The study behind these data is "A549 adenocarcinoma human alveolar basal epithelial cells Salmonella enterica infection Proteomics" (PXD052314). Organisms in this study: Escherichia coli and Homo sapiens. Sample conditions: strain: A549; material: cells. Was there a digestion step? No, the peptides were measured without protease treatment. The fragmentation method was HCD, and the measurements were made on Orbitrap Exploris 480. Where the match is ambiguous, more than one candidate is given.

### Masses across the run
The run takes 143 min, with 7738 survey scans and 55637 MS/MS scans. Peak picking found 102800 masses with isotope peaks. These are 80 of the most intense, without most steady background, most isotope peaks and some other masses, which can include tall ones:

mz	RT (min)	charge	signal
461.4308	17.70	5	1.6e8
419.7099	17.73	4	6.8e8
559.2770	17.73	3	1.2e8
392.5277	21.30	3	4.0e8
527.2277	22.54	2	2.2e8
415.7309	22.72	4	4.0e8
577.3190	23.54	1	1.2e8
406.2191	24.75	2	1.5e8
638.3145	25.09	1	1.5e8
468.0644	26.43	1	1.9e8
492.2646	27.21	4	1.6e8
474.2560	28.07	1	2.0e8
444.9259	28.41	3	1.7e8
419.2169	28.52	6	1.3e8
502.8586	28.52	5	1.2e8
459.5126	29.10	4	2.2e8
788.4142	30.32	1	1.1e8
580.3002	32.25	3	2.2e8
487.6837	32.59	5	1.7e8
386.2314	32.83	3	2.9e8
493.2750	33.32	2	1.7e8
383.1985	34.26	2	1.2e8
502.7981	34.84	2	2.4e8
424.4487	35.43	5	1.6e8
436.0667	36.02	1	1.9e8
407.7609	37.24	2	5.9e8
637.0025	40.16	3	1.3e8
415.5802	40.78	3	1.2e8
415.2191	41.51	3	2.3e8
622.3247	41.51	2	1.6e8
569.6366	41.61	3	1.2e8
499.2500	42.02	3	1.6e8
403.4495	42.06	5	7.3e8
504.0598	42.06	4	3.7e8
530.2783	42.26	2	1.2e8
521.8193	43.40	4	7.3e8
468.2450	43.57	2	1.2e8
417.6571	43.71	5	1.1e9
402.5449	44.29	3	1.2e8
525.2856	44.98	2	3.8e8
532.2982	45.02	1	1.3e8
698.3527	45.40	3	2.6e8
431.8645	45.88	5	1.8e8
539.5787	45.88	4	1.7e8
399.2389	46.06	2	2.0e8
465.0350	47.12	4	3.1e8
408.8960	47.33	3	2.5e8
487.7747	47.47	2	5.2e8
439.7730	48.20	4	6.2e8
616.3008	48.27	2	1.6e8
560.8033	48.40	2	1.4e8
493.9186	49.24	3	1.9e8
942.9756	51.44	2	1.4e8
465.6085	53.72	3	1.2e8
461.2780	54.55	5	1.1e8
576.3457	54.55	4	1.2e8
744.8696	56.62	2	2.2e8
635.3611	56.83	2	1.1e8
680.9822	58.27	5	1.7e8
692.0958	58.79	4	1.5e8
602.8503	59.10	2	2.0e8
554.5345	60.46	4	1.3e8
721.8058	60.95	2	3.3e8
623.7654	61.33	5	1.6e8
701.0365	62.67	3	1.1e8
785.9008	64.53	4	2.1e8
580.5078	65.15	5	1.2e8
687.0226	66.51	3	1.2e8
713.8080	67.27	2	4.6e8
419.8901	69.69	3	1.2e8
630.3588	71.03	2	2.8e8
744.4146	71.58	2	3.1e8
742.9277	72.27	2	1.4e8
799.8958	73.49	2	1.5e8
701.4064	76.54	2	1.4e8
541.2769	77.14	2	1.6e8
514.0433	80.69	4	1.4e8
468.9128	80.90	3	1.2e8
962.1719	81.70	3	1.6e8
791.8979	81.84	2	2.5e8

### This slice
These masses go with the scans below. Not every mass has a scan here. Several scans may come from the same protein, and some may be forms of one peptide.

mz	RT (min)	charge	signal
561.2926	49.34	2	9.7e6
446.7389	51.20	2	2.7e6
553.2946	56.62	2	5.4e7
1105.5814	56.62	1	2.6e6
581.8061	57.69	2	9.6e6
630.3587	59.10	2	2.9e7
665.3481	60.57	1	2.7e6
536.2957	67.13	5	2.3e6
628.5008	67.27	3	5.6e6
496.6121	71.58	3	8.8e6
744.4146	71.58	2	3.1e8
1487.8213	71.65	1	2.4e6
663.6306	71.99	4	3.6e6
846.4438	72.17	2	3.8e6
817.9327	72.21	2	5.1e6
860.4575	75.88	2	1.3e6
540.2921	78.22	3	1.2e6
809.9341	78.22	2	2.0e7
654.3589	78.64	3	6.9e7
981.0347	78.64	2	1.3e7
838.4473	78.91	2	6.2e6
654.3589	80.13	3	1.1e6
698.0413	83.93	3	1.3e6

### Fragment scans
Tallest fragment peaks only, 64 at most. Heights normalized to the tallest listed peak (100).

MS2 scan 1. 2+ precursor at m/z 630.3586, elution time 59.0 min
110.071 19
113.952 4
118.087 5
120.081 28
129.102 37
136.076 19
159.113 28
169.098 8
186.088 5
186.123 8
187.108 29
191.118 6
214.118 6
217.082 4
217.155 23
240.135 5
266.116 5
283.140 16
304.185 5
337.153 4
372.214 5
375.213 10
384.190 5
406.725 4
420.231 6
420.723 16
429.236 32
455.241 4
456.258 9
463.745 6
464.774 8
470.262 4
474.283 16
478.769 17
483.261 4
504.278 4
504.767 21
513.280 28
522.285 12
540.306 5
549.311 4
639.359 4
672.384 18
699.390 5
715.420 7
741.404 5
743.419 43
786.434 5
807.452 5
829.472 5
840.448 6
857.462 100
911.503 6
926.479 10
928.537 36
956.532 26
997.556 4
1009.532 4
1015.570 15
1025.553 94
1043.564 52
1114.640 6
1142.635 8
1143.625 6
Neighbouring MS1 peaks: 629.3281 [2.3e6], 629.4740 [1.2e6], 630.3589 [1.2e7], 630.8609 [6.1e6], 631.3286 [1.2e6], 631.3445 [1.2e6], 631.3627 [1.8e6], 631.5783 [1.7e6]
Peptide call: AFRVPTANVSVV - firm, 99%
Protein: Glyceraldehyde-3-phosphate dehydrogenase (GAPDH, P04406)
Labelled peaks: y1 (118.087) | y2 (217.155) | y3 (304.185) | y8 (786.434) | b3 (375.213) | b4 (474.283) | b6 (672.384) | b7 (743.419) | b7^2 (372.214) | b8 (857.462) | b8^2 (429.236) | b9 (956.532) | b9^2 (478.769) | b10 (1043.564) | b10^2 (522.285) | b11 (1142.635) | b8-H2O^2 (420.231) | b8-NH3^2 (420.723) | b10-H2O (1025.553) | b10-H2O^2 (513.280) | a2 (191.118) | a7 (715.420) | a8 (829.472) | a9 (928.537) | a10 (1015.570) | a11 (1114.640) | internal-VS-CO (159.113) | internal-VS-H2O (169.098) | internal-AN (186.088) | internal-NV-CO (186.123) | internal-VS (187.108) | internal-NV (214.118) | internal-PTAN (384.190) | imm F (120.081)

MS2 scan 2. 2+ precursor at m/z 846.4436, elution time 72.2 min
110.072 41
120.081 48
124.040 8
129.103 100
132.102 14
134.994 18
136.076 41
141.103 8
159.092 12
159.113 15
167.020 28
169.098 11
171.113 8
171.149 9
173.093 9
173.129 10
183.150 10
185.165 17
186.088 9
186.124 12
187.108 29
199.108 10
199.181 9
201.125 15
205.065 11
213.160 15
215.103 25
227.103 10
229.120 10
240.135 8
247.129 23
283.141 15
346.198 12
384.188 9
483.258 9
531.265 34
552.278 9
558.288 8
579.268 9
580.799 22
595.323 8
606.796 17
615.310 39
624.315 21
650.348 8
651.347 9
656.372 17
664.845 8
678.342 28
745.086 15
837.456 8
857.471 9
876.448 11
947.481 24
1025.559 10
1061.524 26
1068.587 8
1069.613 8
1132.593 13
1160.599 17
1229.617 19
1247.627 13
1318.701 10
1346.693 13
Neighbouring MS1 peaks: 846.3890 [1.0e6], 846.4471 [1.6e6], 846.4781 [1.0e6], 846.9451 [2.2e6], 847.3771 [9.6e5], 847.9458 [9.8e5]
Peptide call: GM[+15.9949]AFRVPTANVSVVDL - firm, 99%
Protein: Glyceraldehyde-3-phosphate dehydrogenase (GAPDH, P04406)
Labelled peaks: y1 (132.102) | y2 (247.129) | y3 (346.198) | b2 (205.065) | b5 (579.268) | b6 (678.342) | b8 (876.448) | b9 (947.481) | b10 (1061.524) | b10^2 (531.265) | b11 (1160.599) | b11^2 (580.799) | b12 (1247.627) | b12^2 (624.315) | b13 (1346.693) | y2-H2O (229.120) | b12-H2O (1229.617) | b12-H2O^2 (615.310) | b13-H2O^2 (664.845) | a6 (650.348) | a11 (1132.593) | a13 (1318.701) | internal-PTAN (384.188) | internal-PTANV (483.258) | imm F (120.081)

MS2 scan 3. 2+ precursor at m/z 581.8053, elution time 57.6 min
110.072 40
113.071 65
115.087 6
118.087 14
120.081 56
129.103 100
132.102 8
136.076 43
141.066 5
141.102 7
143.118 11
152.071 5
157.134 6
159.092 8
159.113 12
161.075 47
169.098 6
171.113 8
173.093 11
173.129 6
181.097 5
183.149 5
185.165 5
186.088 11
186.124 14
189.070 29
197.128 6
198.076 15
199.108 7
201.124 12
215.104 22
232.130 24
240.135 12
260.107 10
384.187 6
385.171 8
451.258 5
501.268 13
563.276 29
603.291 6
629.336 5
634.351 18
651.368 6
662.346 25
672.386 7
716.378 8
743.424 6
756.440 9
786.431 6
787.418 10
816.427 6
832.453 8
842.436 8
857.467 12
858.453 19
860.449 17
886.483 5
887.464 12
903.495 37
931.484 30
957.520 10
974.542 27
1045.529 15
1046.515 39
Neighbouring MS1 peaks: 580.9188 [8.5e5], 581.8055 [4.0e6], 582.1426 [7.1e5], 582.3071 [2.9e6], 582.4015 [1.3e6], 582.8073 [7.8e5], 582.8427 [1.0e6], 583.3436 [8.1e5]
Peptide call: GMAFRVPTANV - firm, 99%
Protein: Glyceraldehyde-3-phosphate dehydrogenase (GAPDH, P04406)
Labelled peaks: y1 (118.087) | y2 (232.130) | y5 (501.268) | y7 (756.440) | y9 (974.542) | b2 (189.070) | b3 (260.107) | b5 (563.276) | b6 (662.346) | b8 (860.449) | b9 (931.484) | b10 (1045.529) | y2-NH3 (215.104) | y8-NH3 (886.483) | y9-NH3 (957.520) | b8-H2O (842.436) | a2 (161.075) | a6 (634.351) | a8 (832.453) | a9 (903.495) | internal-PT-CO (171.113) | internal-TA (173.093) | internal-PT-H2O (181.097) | internal-AN (186.088) | internal-VP (197.128) | internal-PT (199.108) | internal-PTAN (384.187) | imm F (120.081)

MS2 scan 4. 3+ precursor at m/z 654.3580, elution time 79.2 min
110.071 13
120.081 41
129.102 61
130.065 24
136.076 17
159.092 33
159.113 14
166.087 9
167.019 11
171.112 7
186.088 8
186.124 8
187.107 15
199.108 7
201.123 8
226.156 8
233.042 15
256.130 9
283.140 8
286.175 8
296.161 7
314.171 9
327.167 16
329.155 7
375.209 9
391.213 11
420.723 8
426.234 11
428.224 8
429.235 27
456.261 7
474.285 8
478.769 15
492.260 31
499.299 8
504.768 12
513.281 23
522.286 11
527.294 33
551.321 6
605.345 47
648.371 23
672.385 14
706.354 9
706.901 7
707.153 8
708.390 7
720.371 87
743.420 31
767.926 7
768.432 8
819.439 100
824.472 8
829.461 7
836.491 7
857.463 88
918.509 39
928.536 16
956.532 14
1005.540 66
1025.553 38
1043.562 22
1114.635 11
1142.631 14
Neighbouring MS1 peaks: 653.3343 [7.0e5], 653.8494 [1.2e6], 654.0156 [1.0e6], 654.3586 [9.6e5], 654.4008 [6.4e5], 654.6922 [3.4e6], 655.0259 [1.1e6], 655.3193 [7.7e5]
Compared with scan 1, the neutral mass is about 701.35 Da heavier. Recurring here: scan 1's b7, b8, b8^2, b9, b9^2, b10, b10^2 and b11. Shifted by that mass: scan 1's y1 to 819.439 (y7 here), y2 to 918.509 (y8 here), y3 to 1005.540 (y9 here).
Peptide call: AFRVPTANVSVVDLTCRL - firm, 99%
Protein: Glyceraldehyde-3-phosphate dehydrogenase (GAPDH, P04406)
Labelled peaks: y3 (391.213) | y4 (492.260) | y5 (605.345) | y6 (720.371) | y7 (819.439) | y8 (918.509) | y9 (1005.540) | b4 (474.285) | b6 (672.385) | b7 (743.420) | b8 (857.463) | b8^2 (429.235) | b9 (956.532) | b9^2 (478.769) | b10 (1043.562) | b10^2 (522.286) | b11 (1142.631) | b8-NH3^2 (420.723) | b10-H2O (1025.553) | b10-H2O^2 (513.281) | a9 (928.536) | a11 (1114.635) | internal-VS-CO (159.113) | internal-PT-CO (171.112) | internal-AN (186.088) | internal-VS (187.107) | internal-PT (199.108) | internal-VSV (286.175) | internal-VVD (314.171) | imm F (120.081)

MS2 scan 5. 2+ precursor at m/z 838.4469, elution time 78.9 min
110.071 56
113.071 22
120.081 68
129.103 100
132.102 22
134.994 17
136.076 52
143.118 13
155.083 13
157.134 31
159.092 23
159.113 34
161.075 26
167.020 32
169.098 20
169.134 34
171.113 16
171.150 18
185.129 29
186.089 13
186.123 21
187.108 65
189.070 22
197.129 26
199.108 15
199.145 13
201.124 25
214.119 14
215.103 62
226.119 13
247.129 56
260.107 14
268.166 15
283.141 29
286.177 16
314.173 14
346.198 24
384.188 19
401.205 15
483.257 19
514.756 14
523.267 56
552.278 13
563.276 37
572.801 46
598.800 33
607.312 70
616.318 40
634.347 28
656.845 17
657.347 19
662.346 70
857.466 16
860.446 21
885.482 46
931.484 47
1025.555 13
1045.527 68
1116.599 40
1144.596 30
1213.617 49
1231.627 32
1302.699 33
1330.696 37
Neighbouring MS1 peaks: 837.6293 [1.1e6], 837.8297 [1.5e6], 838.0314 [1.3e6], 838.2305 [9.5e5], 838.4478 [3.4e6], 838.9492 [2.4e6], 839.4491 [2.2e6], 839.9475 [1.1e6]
Against scan 2, the neutral mass is about 15.99 Da lighter. Recurring here: that scan's y1, y2 and y3. Shifted by that mass: scan 2's b2 to 189.070, b5 to 563.276, b6 to 662.346, b8 to 860.446, b9 to 931.484.
Peptide call: GMAFRVPTANVSVVDL - firm, 99%
Protein: Glyceraldehyde-3-phosphate dehydrogenase (GAPDH, P04406)
Labelled peaks: y1 (132.102) | y2 (247.129) | y3 (346.198) | b2 (189.070) | b3 (260.107) | b5 (563.276) | b6 (662.346) | b8 (860.446) | b9 (931.484) | b10 (1045.527) | b10^2 (523.267) | b11 (1144.596) | b11^2 (572.801) | b12 (1231.627) | b12^2 (616.318) | b13 (1330.696) | b10-NH3^2 (514.756) | b12-H2O (1213.617) | b12-H2O^2 (607.312) | b13-H2O^2 (656.845) | a2 (161.075) | a6 (634.347) | a11 (1116.599) | a13 (1302.699) | internal-VS-CO (159.113) | internal-VS-H2O (169.098) | internal-VP-CO (169.134) | internal-PT-CO (171.113) | internal-VV-CO (171.150) | internal-AN (186.089) | internal-NV-CO (186.123) | internal-VS (187.108) | internal-VP (197.129) | internal-PT (199.108) | internal-VV (199.145) | internal-NV (214.119) | internal-VD (215.103) | internal-VSV-H2O (268.166) | internal-VSV (286.177) | internal-VVD (314.173) | internal-PTAN (384.188) | internal-SVVD (401.205) | internal-PTANV (483.257) | imm F (120.081) | b13-H2O^2 M+1 (657.347)

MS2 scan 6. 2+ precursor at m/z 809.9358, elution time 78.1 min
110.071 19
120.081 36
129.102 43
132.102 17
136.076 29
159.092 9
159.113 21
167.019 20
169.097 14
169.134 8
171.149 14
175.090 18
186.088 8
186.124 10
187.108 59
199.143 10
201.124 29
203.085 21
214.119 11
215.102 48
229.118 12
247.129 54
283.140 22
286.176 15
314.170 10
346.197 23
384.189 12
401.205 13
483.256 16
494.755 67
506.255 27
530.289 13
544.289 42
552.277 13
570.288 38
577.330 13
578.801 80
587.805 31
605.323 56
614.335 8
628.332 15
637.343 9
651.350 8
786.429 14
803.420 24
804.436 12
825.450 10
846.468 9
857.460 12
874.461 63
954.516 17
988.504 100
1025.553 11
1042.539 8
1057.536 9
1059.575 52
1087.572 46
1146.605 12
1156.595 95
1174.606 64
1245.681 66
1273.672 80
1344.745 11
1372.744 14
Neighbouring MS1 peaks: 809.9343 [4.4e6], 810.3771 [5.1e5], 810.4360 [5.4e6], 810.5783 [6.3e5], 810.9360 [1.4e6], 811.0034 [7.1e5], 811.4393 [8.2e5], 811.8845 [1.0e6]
Compared with scan 5, the neutral mass is about 57.02 Da lighter. Shared peaks include that scan's y1, y2 and y3. Shifted by that mass: that scan's b3 to 203.085 (b2 here), b5 to 506.255 (b4 here), b6 to 605.323 (b5 here), b8 to 803.420 (b7 here), b9 to 874.461 (b8 here).
Peptide call: MAFRVPTANVSVVDL - firm, 99%
Protein: Glyceraldehyde-3-phosphate dehydrogenase (GAPDH, P04406)
Labelled peaks: y1 (132.102) | y2 (247.129) | y3 (346.197) | b2 (203.085) | b4 (506.255) | b5 (605.323) | b7 (803.420) | b8 (874.461) | b9 (988.504) | b9^2 (494.755) | b10 (1087.572) | b10^2 (544.289) | b11 (1174.606) | b11^2 (587.805) | b12 (1273.672) | b12^2 (637.343) | b13 (1372.744) | y2-H2O (229.118) | b11-H2O (1156.595) | b11-H2O^2 (578.801) | b12-H2O^2 (628.332) | a2 (175.090) | a5 (577.330) | a8 (846.468) | a10 (1059.575) | a11 (1146.605) | a12 (1245.681) | a13 (1344.745) | internal-VS-CO (159.113) | internal-VS-H2O (169.097) | internal-VV-CO (171.149) | internal-AN (186.088) | internal-NV-CO (186.124) | internal-VS (187.108) | internal-VV (199.143) | internal-NV (214.119) | internal-VD (215.102) | internal-VSV (286.176) | internal-VVD (314.170) | internal-PTAN (384.189) | internal-SVVD (401.205) | internal-PTANV (483.256) | internal-PTANVS (570.288) | imm F (120.081)

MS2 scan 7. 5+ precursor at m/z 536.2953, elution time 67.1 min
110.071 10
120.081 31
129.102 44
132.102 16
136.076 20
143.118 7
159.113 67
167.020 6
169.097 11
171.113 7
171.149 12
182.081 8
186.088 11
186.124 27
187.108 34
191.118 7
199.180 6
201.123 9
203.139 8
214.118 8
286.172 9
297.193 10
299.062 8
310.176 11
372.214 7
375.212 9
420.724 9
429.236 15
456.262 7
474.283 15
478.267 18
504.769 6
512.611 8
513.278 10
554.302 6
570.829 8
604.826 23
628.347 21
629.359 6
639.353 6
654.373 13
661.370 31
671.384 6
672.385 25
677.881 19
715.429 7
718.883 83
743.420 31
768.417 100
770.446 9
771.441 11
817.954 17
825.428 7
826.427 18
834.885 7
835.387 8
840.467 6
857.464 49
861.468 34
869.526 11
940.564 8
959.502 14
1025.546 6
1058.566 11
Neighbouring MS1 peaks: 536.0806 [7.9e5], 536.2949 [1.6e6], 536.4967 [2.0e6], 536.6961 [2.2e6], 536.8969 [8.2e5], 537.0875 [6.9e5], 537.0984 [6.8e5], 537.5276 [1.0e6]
Against scan 4, this peptide measures about 716.39 Da heavier. Recurring here: scan 4's b4, b6, b7, b8 and b8^2.
Peptide call: AFRVPTANVSVVDLTCRLEKPAKY - firm, 99%
Protein: Glyceraldehyde-3-phosphate dehydrogenase (GAPDH, P04406)
Labelled peaks: y1 (182.081) | y2 (310.176) | y4 (478.267) | y9^2 (554.302) | y10^2 (604.826) | y11^2 (661.370) | y12^2 (718.883) | y13^2 (768.417) | y13^3 (512.611) | y14^2 (817.954) | y15^2 (861.468) | b3 (375.212) | b4 (474.283) | b5^2 (286.172) | b6 (672.385) | b7 (743.420) | b7^2 (372.214) | b8 (857.464) | b8^2 (429.236) | y17-NH3^2 (959.502) | b6-H2O (654.373) | b8-NH3^2 (420.724) | b10-H2O (1025.546) | b10-H2O^2 (513.278) | a2 (191.118) | a7 (715.429) | internal-VS-CO (159.113) | internal-PA (169.097) | internal-AN (186.088) | internal-NV-CO (186.124) | internal-VS (187.108) | internal-NV (214.118) | internal-KPA (297.193) | imm F (120.081) | imm Y (136.076)

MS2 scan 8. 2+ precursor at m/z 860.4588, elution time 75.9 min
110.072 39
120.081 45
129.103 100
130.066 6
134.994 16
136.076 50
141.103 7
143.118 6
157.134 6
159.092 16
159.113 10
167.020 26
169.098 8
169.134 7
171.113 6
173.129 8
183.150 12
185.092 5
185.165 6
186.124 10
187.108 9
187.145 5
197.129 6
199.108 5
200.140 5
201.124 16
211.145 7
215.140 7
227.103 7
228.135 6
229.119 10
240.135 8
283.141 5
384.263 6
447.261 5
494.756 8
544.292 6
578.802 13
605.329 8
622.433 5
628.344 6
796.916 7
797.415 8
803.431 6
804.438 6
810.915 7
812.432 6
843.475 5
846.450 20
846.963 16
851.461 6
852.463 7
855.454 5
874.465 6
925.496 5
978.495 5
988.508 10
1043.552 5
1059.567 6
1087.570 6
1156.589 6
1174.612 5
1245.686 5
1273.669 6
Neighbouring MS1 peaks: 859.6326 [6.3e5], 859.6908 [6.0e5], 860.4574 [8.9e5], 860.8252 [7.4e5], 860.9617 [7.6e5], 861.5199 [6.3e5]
Against scan 6, this peptide measures about 101.05 Da heavier. The peaks in common include scan 6's b7, b8, b9, b9^2, b10, b10^2, b11 and b12.
Peptide call: MAFRVPTANVSVVDLT - good, 90%
Protein: Glyceraldehyde-3-phosphate dehydrogenase (GAPDH, P04406)
Labelled peaks: y8 (846.450) | b5 (605.329) | b7 (803.431) | b8 (874.465) | b9 (988.508) | b9^2 (494.756) | b10 (1087.570) | b10^2 (544.292) | b11 (1174.612) | b12 (1273.669) | y2-H2O (215.140) | b11-H2O (1156.589) | b11-H2O^2 (578.802) | b12-H2O^2 (628.344) | a12 (1245.686) | precursor-H2O^2 (851.461) | imm F (120.081) | b7 M+1 (804.438)

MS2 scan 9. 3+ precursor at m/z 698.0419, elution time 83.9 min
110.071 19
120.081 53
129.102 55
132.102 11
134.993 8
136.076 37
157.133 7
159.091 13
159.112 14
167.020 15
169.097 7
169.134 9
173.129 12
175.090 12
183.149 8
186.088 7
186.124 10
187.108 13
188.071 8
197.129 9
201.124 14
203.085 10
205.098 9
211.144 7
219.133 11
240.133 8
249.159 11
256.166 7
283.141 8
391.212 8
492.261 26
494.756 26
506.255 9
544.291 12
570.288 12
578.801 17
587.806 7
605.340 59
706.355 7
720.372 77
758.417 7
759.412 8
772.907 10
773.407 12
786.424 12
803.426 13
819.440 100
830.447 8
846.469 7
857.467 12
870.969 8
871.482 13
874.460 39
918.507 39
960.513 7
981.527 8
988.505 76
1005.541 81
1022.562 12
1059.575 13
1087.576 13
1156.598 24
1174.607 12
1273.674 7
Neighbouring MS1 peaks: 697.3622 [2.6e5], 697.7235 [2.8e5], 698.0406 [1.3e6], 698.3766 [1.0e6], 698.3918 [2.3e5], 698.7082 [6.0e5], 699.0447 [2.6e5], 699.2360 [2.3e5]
Against scan 4, the neutral mass is about 131.05 Da heavier. Shared peaks include that scan's y3, y4, y5, y6, y7, y8 and y9. Shifted by that mass, divided by the ion's charge: that scan's b6 to 803.426 (b7 here), b7 to 874.460 (b8 here), b8 to 988.505 (b9 here), b8^2 to 494.756 (b9^2 here), b9 to 1087.576 (b10 here).
Peptide call: MAFRVPTANVSVVDLTCRL - firm, 99%
Protein: Glyceraldehyde-3-phosphate dehydrogenase (GAPDH, P04406)
Labelled peaks: y1 (132.102) | y3 (391.212) | y4 (492.261) | y5 (605.340) | y6 (720.372) | y7 (819.440) | y8 (918.507) | y9 (1005.541) | b2 (203.085) | b4 (506.255) | b7 (803.426) | b8 (874.460) | b9 (988.505) | b9^2 (494.756) | b10 (1087.576) | b10^2 (544.291) | b11 (1174.607) | b11^2 (587.806) | b12 (1273.674) | b11-H2O (1156.598) | b11-H2O^2 (578.801) | a2 (175.090) | a8 (846.469) | a9 (960.513) | a10 (1059.575) | internal-VS-CO (159.112) | internal-VS-H2O (169.097) | internal-VP-CO (169.134) | internal-AN (186.088) | internal-VS (187.108) | internal-VP (197.129) | internal-PTANVS (570.288) | imm F (120.081)

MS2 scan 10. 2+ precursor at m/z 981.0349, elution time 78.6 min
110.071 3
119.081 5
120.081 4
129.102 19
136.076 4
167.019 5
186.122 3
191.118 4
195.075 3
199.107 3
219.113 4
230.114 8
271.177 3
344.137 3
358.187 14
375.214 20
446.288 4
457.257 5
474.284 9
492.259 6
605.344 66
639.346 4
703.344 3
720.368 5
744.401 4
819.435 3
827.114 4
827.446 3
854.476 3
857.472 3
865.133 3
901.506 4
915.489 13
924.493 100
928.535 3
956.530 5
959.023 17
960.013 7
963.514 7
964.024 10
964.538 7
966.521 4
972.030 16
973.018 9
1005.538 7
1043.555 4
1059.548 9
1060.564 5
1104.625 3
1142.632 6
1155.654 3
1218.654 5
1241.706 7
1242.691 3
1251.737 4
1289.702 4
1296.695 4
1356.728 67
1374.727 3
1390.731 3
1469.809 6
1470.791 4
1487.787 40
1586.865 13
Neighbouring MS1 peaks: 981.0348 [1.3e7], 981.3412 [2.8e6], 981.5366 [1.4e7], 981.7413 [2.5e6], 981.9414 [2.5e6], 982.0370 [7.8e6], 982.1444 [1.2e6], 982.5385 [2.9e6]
The same neutral mass as scan 4, in a different charge state. Shared peaks include scan 4's b9, b10, b11, y4, y5, y6, y7 and y9.
Peptide call: AFRVPTANVSVVDLTCRL - firm, 99%
Protein: Glyceraldehyde-3-phosphate dehydrogenase (GAPDH, P04406)
Labelled peaks: y4 (492.259) | y5 (605.344) | y6 (720.368) | y7 (819.435) | y9 (1005.538) | y11 (1218.654) | y12 (1289.702) | y13 (1390.731) | y14 (1487.787) | y14^2 (744.401) | y15 (1586.865) | b2 (219.113) | b3 (375.214) | b4 (474.284) | b8 (857.472) | b9 (956.530) | b10 (1043.555) | b11 (1142.632) | b12 (1241.706) | b13 (1356.728) | b14 (1469.809) | b17^2 (915.489) | y2-NH3 (271.177) | y6-NH3 (703.344) | b3-NH3 (358.187) | b4-NH3 (457.257) | a2 (191.118) | a4 (446.288) | a9 (928.535) | precursor-H2O^2 (972.030) | internal-PT (199.107) | imm F (120.081)

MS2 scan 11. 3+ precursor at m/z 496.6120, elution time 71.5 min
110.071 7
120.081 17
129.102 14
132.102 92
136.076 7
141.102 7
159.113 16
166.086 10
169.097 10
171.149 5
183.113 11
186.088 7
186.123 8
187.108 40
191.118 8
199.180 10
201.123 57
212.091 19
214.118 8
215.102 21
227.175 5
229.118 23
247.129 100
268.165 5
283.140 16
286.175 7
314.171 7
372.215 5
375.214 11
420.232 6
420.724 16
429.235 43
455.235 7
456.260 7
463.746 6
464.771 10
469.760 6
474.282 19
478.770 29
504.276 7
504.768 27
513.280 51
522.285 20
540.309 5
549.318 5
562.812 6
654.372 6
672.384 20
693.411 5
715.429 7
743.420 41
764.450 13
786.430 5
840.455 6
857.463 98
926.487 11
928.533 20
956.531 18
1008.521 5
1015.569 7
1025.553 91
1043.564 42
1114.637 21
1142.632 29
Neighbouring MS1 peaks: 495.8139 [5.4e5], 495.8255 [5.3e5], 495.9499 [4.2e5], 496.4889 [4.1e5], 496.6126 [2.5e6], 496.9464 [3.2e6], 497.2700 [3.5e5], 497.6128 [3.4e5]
Against scan 6, the neutral mass is about 131.04 Da lighter. The peaks in common include that scan's y1 and y2. Shifted by that mass: that scan's b4 to 375.214 (b3 here), b5 to 474.282 (b4 here), b7 to 672.384 (b6 here), b8 to 743.420 (b7 here), b9 to 857.463 (b8 here).
Peptide call: AFRVPTANVSVVDL - firm, 99%
Protein: Glyceraldehyde-3-phosphate dehydrogenase (GAPDH, P04406)
Labelled peaks: y1 (132.102) | y2 (247.129) | b3 (375.214) | b4 (474.282) | b6 (672.384) | b7 (743.420) | b7^2 (372.215) | b8 (857.463) | b8^2 (429.235) | b9 (956.531) | b9^2 (478.770) | b10 (1043.564) | b10^2 (522.285) | b11 (1142.632) | y2-H2O (229.118) | b6-H2O (654.372) | b8-H2O^2 (420.232) | b8-NH3^2 (420.724) | b9-H2O^2 (469.760) | b10-H2O (1025.553) | b10-H2O^2 (513.280) | b11-H2O^2 (562.812) | a2 (191.118) | a7 (715.429) | a9 (928.533) | a10 (1015.569) | a11 (1114.637) | internal-VS-CO (159.113) | internal-VS-H2O (169.097) | internal-AN (186.088) | internal-NV-CO (186.123) | internal-VS (187.108) | internal-NV (214.118) | internal-VD (215.102) | internal-VSV-H2O (268.165) | internal-VSV (286.175) | internal-VVD (314.171) | imm F (120.081)

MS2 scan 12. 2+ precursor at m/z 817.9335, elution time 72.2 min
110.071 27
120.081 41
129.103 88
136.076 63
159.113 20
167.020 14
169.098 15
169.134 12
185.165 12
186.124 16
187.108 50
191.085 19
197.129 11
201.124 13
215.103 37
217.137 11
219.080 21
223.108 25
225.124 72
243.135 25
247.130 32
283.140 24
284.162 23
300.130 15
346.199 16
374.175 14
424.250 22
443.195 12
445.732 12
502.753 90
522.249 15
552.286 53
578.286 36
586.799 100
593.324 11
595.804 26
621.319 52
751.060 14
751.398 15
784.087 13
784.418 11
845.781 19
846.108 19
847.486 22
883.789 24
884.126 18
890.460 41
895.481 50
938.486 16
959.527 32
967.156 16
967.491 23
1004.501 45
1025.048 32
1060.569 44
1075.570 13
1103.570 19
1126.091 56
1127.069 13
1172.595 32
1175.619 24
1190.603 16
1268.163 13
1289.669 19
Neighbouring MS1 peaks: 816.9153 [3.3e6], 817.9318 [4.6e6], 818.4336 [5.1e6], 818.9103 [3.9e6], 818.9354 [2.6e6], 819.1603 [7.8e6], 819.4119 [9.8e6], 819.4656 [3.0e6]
Relative to scan 6, this peptide measures about 16.00 Da heavier. The peaks in common include that scan's y2 and y3. Shifted by that mass: that scan's b2 to 219.080, b4 to 522.249, b5 to 621.319, b8 to 890.460, b9 to 1004.501.
Peptide call: M[+15.9949]AFRVPTANVSVVDL - firm, 99%
Protein: Glyceraldehyde-3-phosphate dehydrogenase (GAPDH, P04406)
Labelled peaks: y2 (247.130) | y3 (346.199) | b2 (219.080) | b4 (522.249) | b5 (621.319) | b8 (890.460) | b8^2 (445.732) | b9 (1004.501) | b9^2 (502.753) | b10 (1103.570) | b10^2 (552.286) | b11 (1190.603) | b11^2 (595.804) | b12 (1289.669) | b11-H2O (1172.595) | b11-H2O^2 (586.799) | a2 (191.085) | a5 (593.324) | a10 (1075.570) | imm F (120.081)

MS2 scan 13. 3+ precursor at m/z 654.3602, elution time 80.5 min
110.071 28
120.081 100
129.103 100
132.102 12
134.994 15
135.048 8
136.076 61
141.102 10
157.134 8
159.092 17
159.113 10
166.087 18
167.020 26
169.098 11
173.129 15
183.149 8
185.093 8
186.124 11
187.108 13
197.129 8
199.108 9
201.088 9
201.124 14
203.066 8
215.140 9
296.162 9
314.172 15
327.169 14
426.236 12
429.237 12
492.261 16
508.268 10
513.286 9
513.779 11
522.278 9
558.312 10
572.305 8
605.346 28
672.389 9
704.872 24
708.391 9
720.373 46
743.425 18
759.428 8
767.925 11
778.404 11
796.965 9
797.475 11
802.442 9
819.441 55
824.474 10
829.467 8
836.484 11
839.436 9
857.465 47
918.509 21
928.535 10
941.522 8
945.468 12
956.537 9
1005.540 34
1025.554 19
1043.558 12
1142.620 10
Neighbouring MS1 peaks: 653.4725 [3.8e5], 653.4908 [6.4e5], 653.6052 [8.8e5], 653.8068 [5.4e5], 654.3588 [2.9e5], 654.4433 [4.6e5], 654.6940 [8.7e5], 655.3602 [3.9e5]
The same neutral mass as scan 10, at another charge, but 2 min later. Shared peaks include scan 10's b8, b9, b10, y4, y5, y6, y7 and y9.
Peptide call: AFRVPTANVSVVDLTCRL - firm, 99%
Protein: Glyceraldehyde-3-phosphate dehydrogenase (GAPDH, P04406)
Labelled peaks: y1 (132.102) | y4 (492.261) | y5 (605.346) | y6 (720.373) | y7 (819.441) | y8 (918.509) | y9 (1005.540) | b6 (672.389) | b7 (743.425) | b8 (857.465) | b8^2 (429.237) | b9 (956.537) | b10 (1043.558) | b10-H2O (1025.554) | b10-H2O^2 (513.286) | b10-NH3^2 (513.779) | a8 (829.467) | a9 (928.535) | internal-VS-CO (159.113) | internal-VS-H2O (169.098) | internal-VS (187.108) | internal-VP (197.129) | internal-PT (199.108) | internal-LT (215.140) | internal-VVD (314.172) | imm F (120.081)

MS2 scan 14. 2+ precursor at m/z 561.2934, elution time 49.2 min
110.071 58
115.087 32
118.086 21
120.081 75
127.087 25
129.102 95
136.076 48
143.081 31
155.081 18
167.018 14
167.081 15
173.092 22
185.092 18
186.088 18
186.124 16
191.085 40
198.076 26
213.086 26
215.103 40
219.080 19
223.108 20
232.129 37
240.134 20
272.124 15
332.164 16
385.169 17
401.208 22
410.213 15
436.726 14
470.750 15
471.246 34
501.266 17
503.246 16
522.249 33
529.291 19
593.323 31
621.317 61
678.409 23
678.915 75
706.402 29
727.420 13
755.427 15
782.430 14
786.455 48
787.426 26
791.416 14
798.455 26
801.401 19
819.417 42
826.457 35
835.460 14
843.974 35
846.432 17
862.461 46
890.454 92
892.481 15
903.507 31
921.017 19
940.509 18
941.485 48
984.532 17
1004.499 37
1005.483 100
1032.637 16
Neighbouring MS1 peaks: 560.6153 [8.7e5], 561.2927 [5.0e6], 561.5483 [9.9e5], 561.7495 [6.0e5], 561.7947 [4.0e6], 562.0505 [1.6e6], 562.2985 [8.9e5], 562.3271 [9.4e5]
Against scan 12, this peptide measures about 513.28 Da lighter. Recurring here: scan 12's b2, b4, b5, b8 and b9.
Peptide call: M[+15.9949]AFRVPTANV - firm, 99%
Protein: Glyceraldehyde-3-phosphate dehydrogenase (GAPDH, P04406)
Labelled peaks: y1 (118.086) | y2 (232.129) | y5 (501.266) | y8 (903.507) | b2 (219.080) | b4 (522.249) | b5 (621.317) | b7 (819.417) | b7^2 (410.213) | b8 (890.454) | b9 (1004.499) | y2-NH3 (215.103) | b2-CH4SO (155.081) | b7-H2O (801.401) | b7-H2O^2 (401.208) | b8-CH4SO (826.457) | b8-H2O^2 (436.726) | a2 (191.085) | a5 (593.323) | a8 (862.461) | precursor-CH4SO^2 (529.291) | imm F (120.081)

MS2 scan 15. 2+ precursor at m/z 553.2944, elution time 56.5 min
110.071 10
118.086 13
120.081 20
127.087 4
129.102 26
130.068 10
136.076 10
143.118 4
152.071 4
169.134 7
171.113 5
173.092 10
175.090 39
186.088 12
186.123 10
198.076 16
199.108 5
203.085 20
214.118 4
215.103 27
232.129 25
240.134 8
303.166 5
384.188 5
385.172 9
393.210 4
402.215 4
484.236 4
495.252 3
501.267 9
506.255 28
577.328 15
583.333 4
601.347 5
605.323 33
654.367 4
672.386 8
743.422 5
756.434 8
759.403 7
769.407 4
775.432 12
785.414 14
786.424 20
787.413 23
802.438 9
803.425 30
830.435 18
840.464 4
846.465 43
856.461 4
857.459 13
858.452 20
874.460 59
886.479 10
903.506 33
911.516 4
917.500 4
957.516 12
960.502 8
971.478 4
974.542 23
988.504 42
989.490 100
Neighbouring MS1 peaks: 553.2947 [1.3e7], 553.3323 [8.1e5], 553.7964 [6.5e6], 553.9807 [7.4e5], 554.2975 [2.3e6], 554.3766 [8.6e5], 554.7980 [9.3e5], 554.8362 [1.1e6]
Relative to scan 14, the neutral mass is about 16.00 Da lighter. Shared peaks include that scan's y1, y2, y5 and y8. Moved by the same mass, divided by the ion's charge: that scan's b2 to 203.085, b4 to 506.255, b5 to 605.323, b7 to 803.425, b7^2 to 402.215.
Peptide call: MAFRVPTANV - firm, 99%
Protein: Glyceraldehyde-3-phosphate dehydrogenase (GAPDH, P04406)
Labelled peaks: y1 (118.086) | y2 (232.129) | y3 (303.166) | y5 (501.267) | y7 (756.434) | y8 (903.506) | y9 (974.542) | b2 (203.085) | b4 (506.255) | b5 (605.323) | b7 (803.425) | b7^2 (402.215) | b8 (874.460) | b9 (988.504) | y2-H2O (214.118) | y2-NH3 (215.103) | y5-NH3 (484.236) | y8-NH3 (886.479) | y9-NH3 (957.516) | b7-H2O (785.414) | b7-H2O^2 (393.210) | b9-NH3 (971.478) | a2 (175.090) | a5 (577.328) | a7 (775.432) | a8 (846.465) | a9 (960.502) | internal-PT-CO (171.113) | internal-TA (173.092) | internal-AN (186.088) | internal-PT (199.108) | internal-PTAN (384.188) | imm F (120.081)

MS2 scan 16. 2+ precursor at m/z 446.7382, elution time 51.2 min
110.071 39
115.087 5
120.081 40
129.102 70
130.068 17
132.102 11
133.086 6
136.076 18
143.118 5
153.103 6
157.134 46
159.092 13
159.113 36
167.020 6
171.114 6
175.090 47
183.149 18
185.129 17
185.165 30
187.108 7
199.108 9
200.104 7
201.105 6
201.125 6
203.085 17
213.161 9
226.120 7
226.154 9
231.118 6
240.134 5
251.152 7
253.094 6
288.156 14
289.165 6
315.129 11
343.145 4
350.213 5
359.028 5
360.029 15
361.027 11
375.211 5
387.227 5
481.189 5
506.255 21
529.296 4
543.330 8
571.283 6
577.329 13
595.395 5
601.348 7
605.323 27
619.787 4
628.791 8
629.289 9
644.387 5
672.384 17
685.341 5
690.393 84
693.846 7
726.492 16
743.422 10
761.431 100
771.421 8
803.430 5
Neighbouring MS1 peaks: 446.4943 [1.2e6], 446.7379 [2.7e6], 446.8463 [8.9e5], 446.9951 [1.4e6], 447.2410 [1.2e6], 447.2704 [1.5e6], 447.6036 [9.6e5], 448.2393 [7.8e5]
Compared with scan 15, the neutral mass is about 213.11 Da lighter. Recurring here: that scan's b2, b4, b5 and b7. Shifted by that mass: scan 15's y5 to 288.156 (y3 here), y7 to 543.330 (y5 here), y8 to 690.393 (y6 here), y9 to 761.431 (y7 here).
Peptide call: MAFRVPTA - firm, 99%
Protein: Glyceraldehyde-3-phosphate dehydrogenase (GAPDH, P04406)
Labelled peaks: y3 (288.156) | y4 (387.227) | y5 (543.330) | y6 (690.393) | y7 (761.431) | b2 (203.085) | b4 (506.255) | b5 (605.323) | b7 (803.430) | y6-H2O (672.384) | y7-H2O (743.422) | a2 (175.090) | a5 (577.329) | internal-PT-CO (171.114) | internal-PT (199.108) | internal-AFR (375.211) | imm F (120.081)

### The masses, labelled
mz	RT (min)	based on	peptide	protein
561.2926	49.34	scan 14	M[+15.9949]AFRVPTANV	GAPDH
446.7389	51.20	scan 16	MAFRVPTA	GAPDH
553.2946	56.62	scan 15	MAFRVPTANV	GAPDH
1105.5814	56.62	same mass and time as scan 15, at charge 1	MAFRVPTANV	GAPDH
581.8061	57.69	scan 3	GMAFRVPTANV	GAPDH
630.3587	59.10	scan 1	AFRVPTANVSVV	GAPDH
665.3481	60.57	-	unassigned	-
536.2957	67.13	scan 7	AFRVPTANVSVVDLTCRLEKPAKY	GAPDH
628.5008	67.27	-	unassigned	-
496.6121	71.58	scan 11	AFRVPTANVSVVDL	GAPDH
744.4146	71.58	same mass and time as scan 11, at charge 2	AFRVPTANVSVVDL	GAPDH
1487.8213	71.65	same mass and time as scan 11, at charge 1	AFRVPTANVSVVDL	GAPDH
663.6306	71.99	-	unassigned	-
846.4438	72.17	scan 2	GM[+15.9949]AFRVPTANVSVVDL	GAPDH
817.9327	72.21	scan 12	M[+15.9949]AFRVPTANVSVVDL	GAPDH
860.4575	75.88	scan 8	MAFRVPTANVSVVDLT	GAPDH
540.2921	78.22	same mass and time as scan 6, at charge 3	MAFRVPTANVSVVDL	GAPDH
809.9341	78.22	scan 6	MAFRVPTANVSVVDL	GAPDH
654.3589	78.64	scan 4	AFRVPTANVSVVDLTCRL	GAPDH
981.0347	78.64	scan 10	AFRVPTANVSVVDLTCRL	GAPDH
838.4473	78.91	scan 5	GMAFRVPTANVSVVDL	GAPDH
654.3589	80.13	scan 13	AFRVPTANVSVVDLTCRL	GAPDH
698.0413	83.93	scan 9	MAFRVPTANVSVVDLTCRL	GAPDH

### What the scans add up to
- Scans 1, 2, 3, 4, 5, 6, 7, 8, 9, 10, 11, 12, 13, 14, 15 and 16: 11 peptides of Glyceraldehyde-3-phosphate dehydrogenase (GAPDH, P04406). These scans cover residues 230-255 of its 335 residues.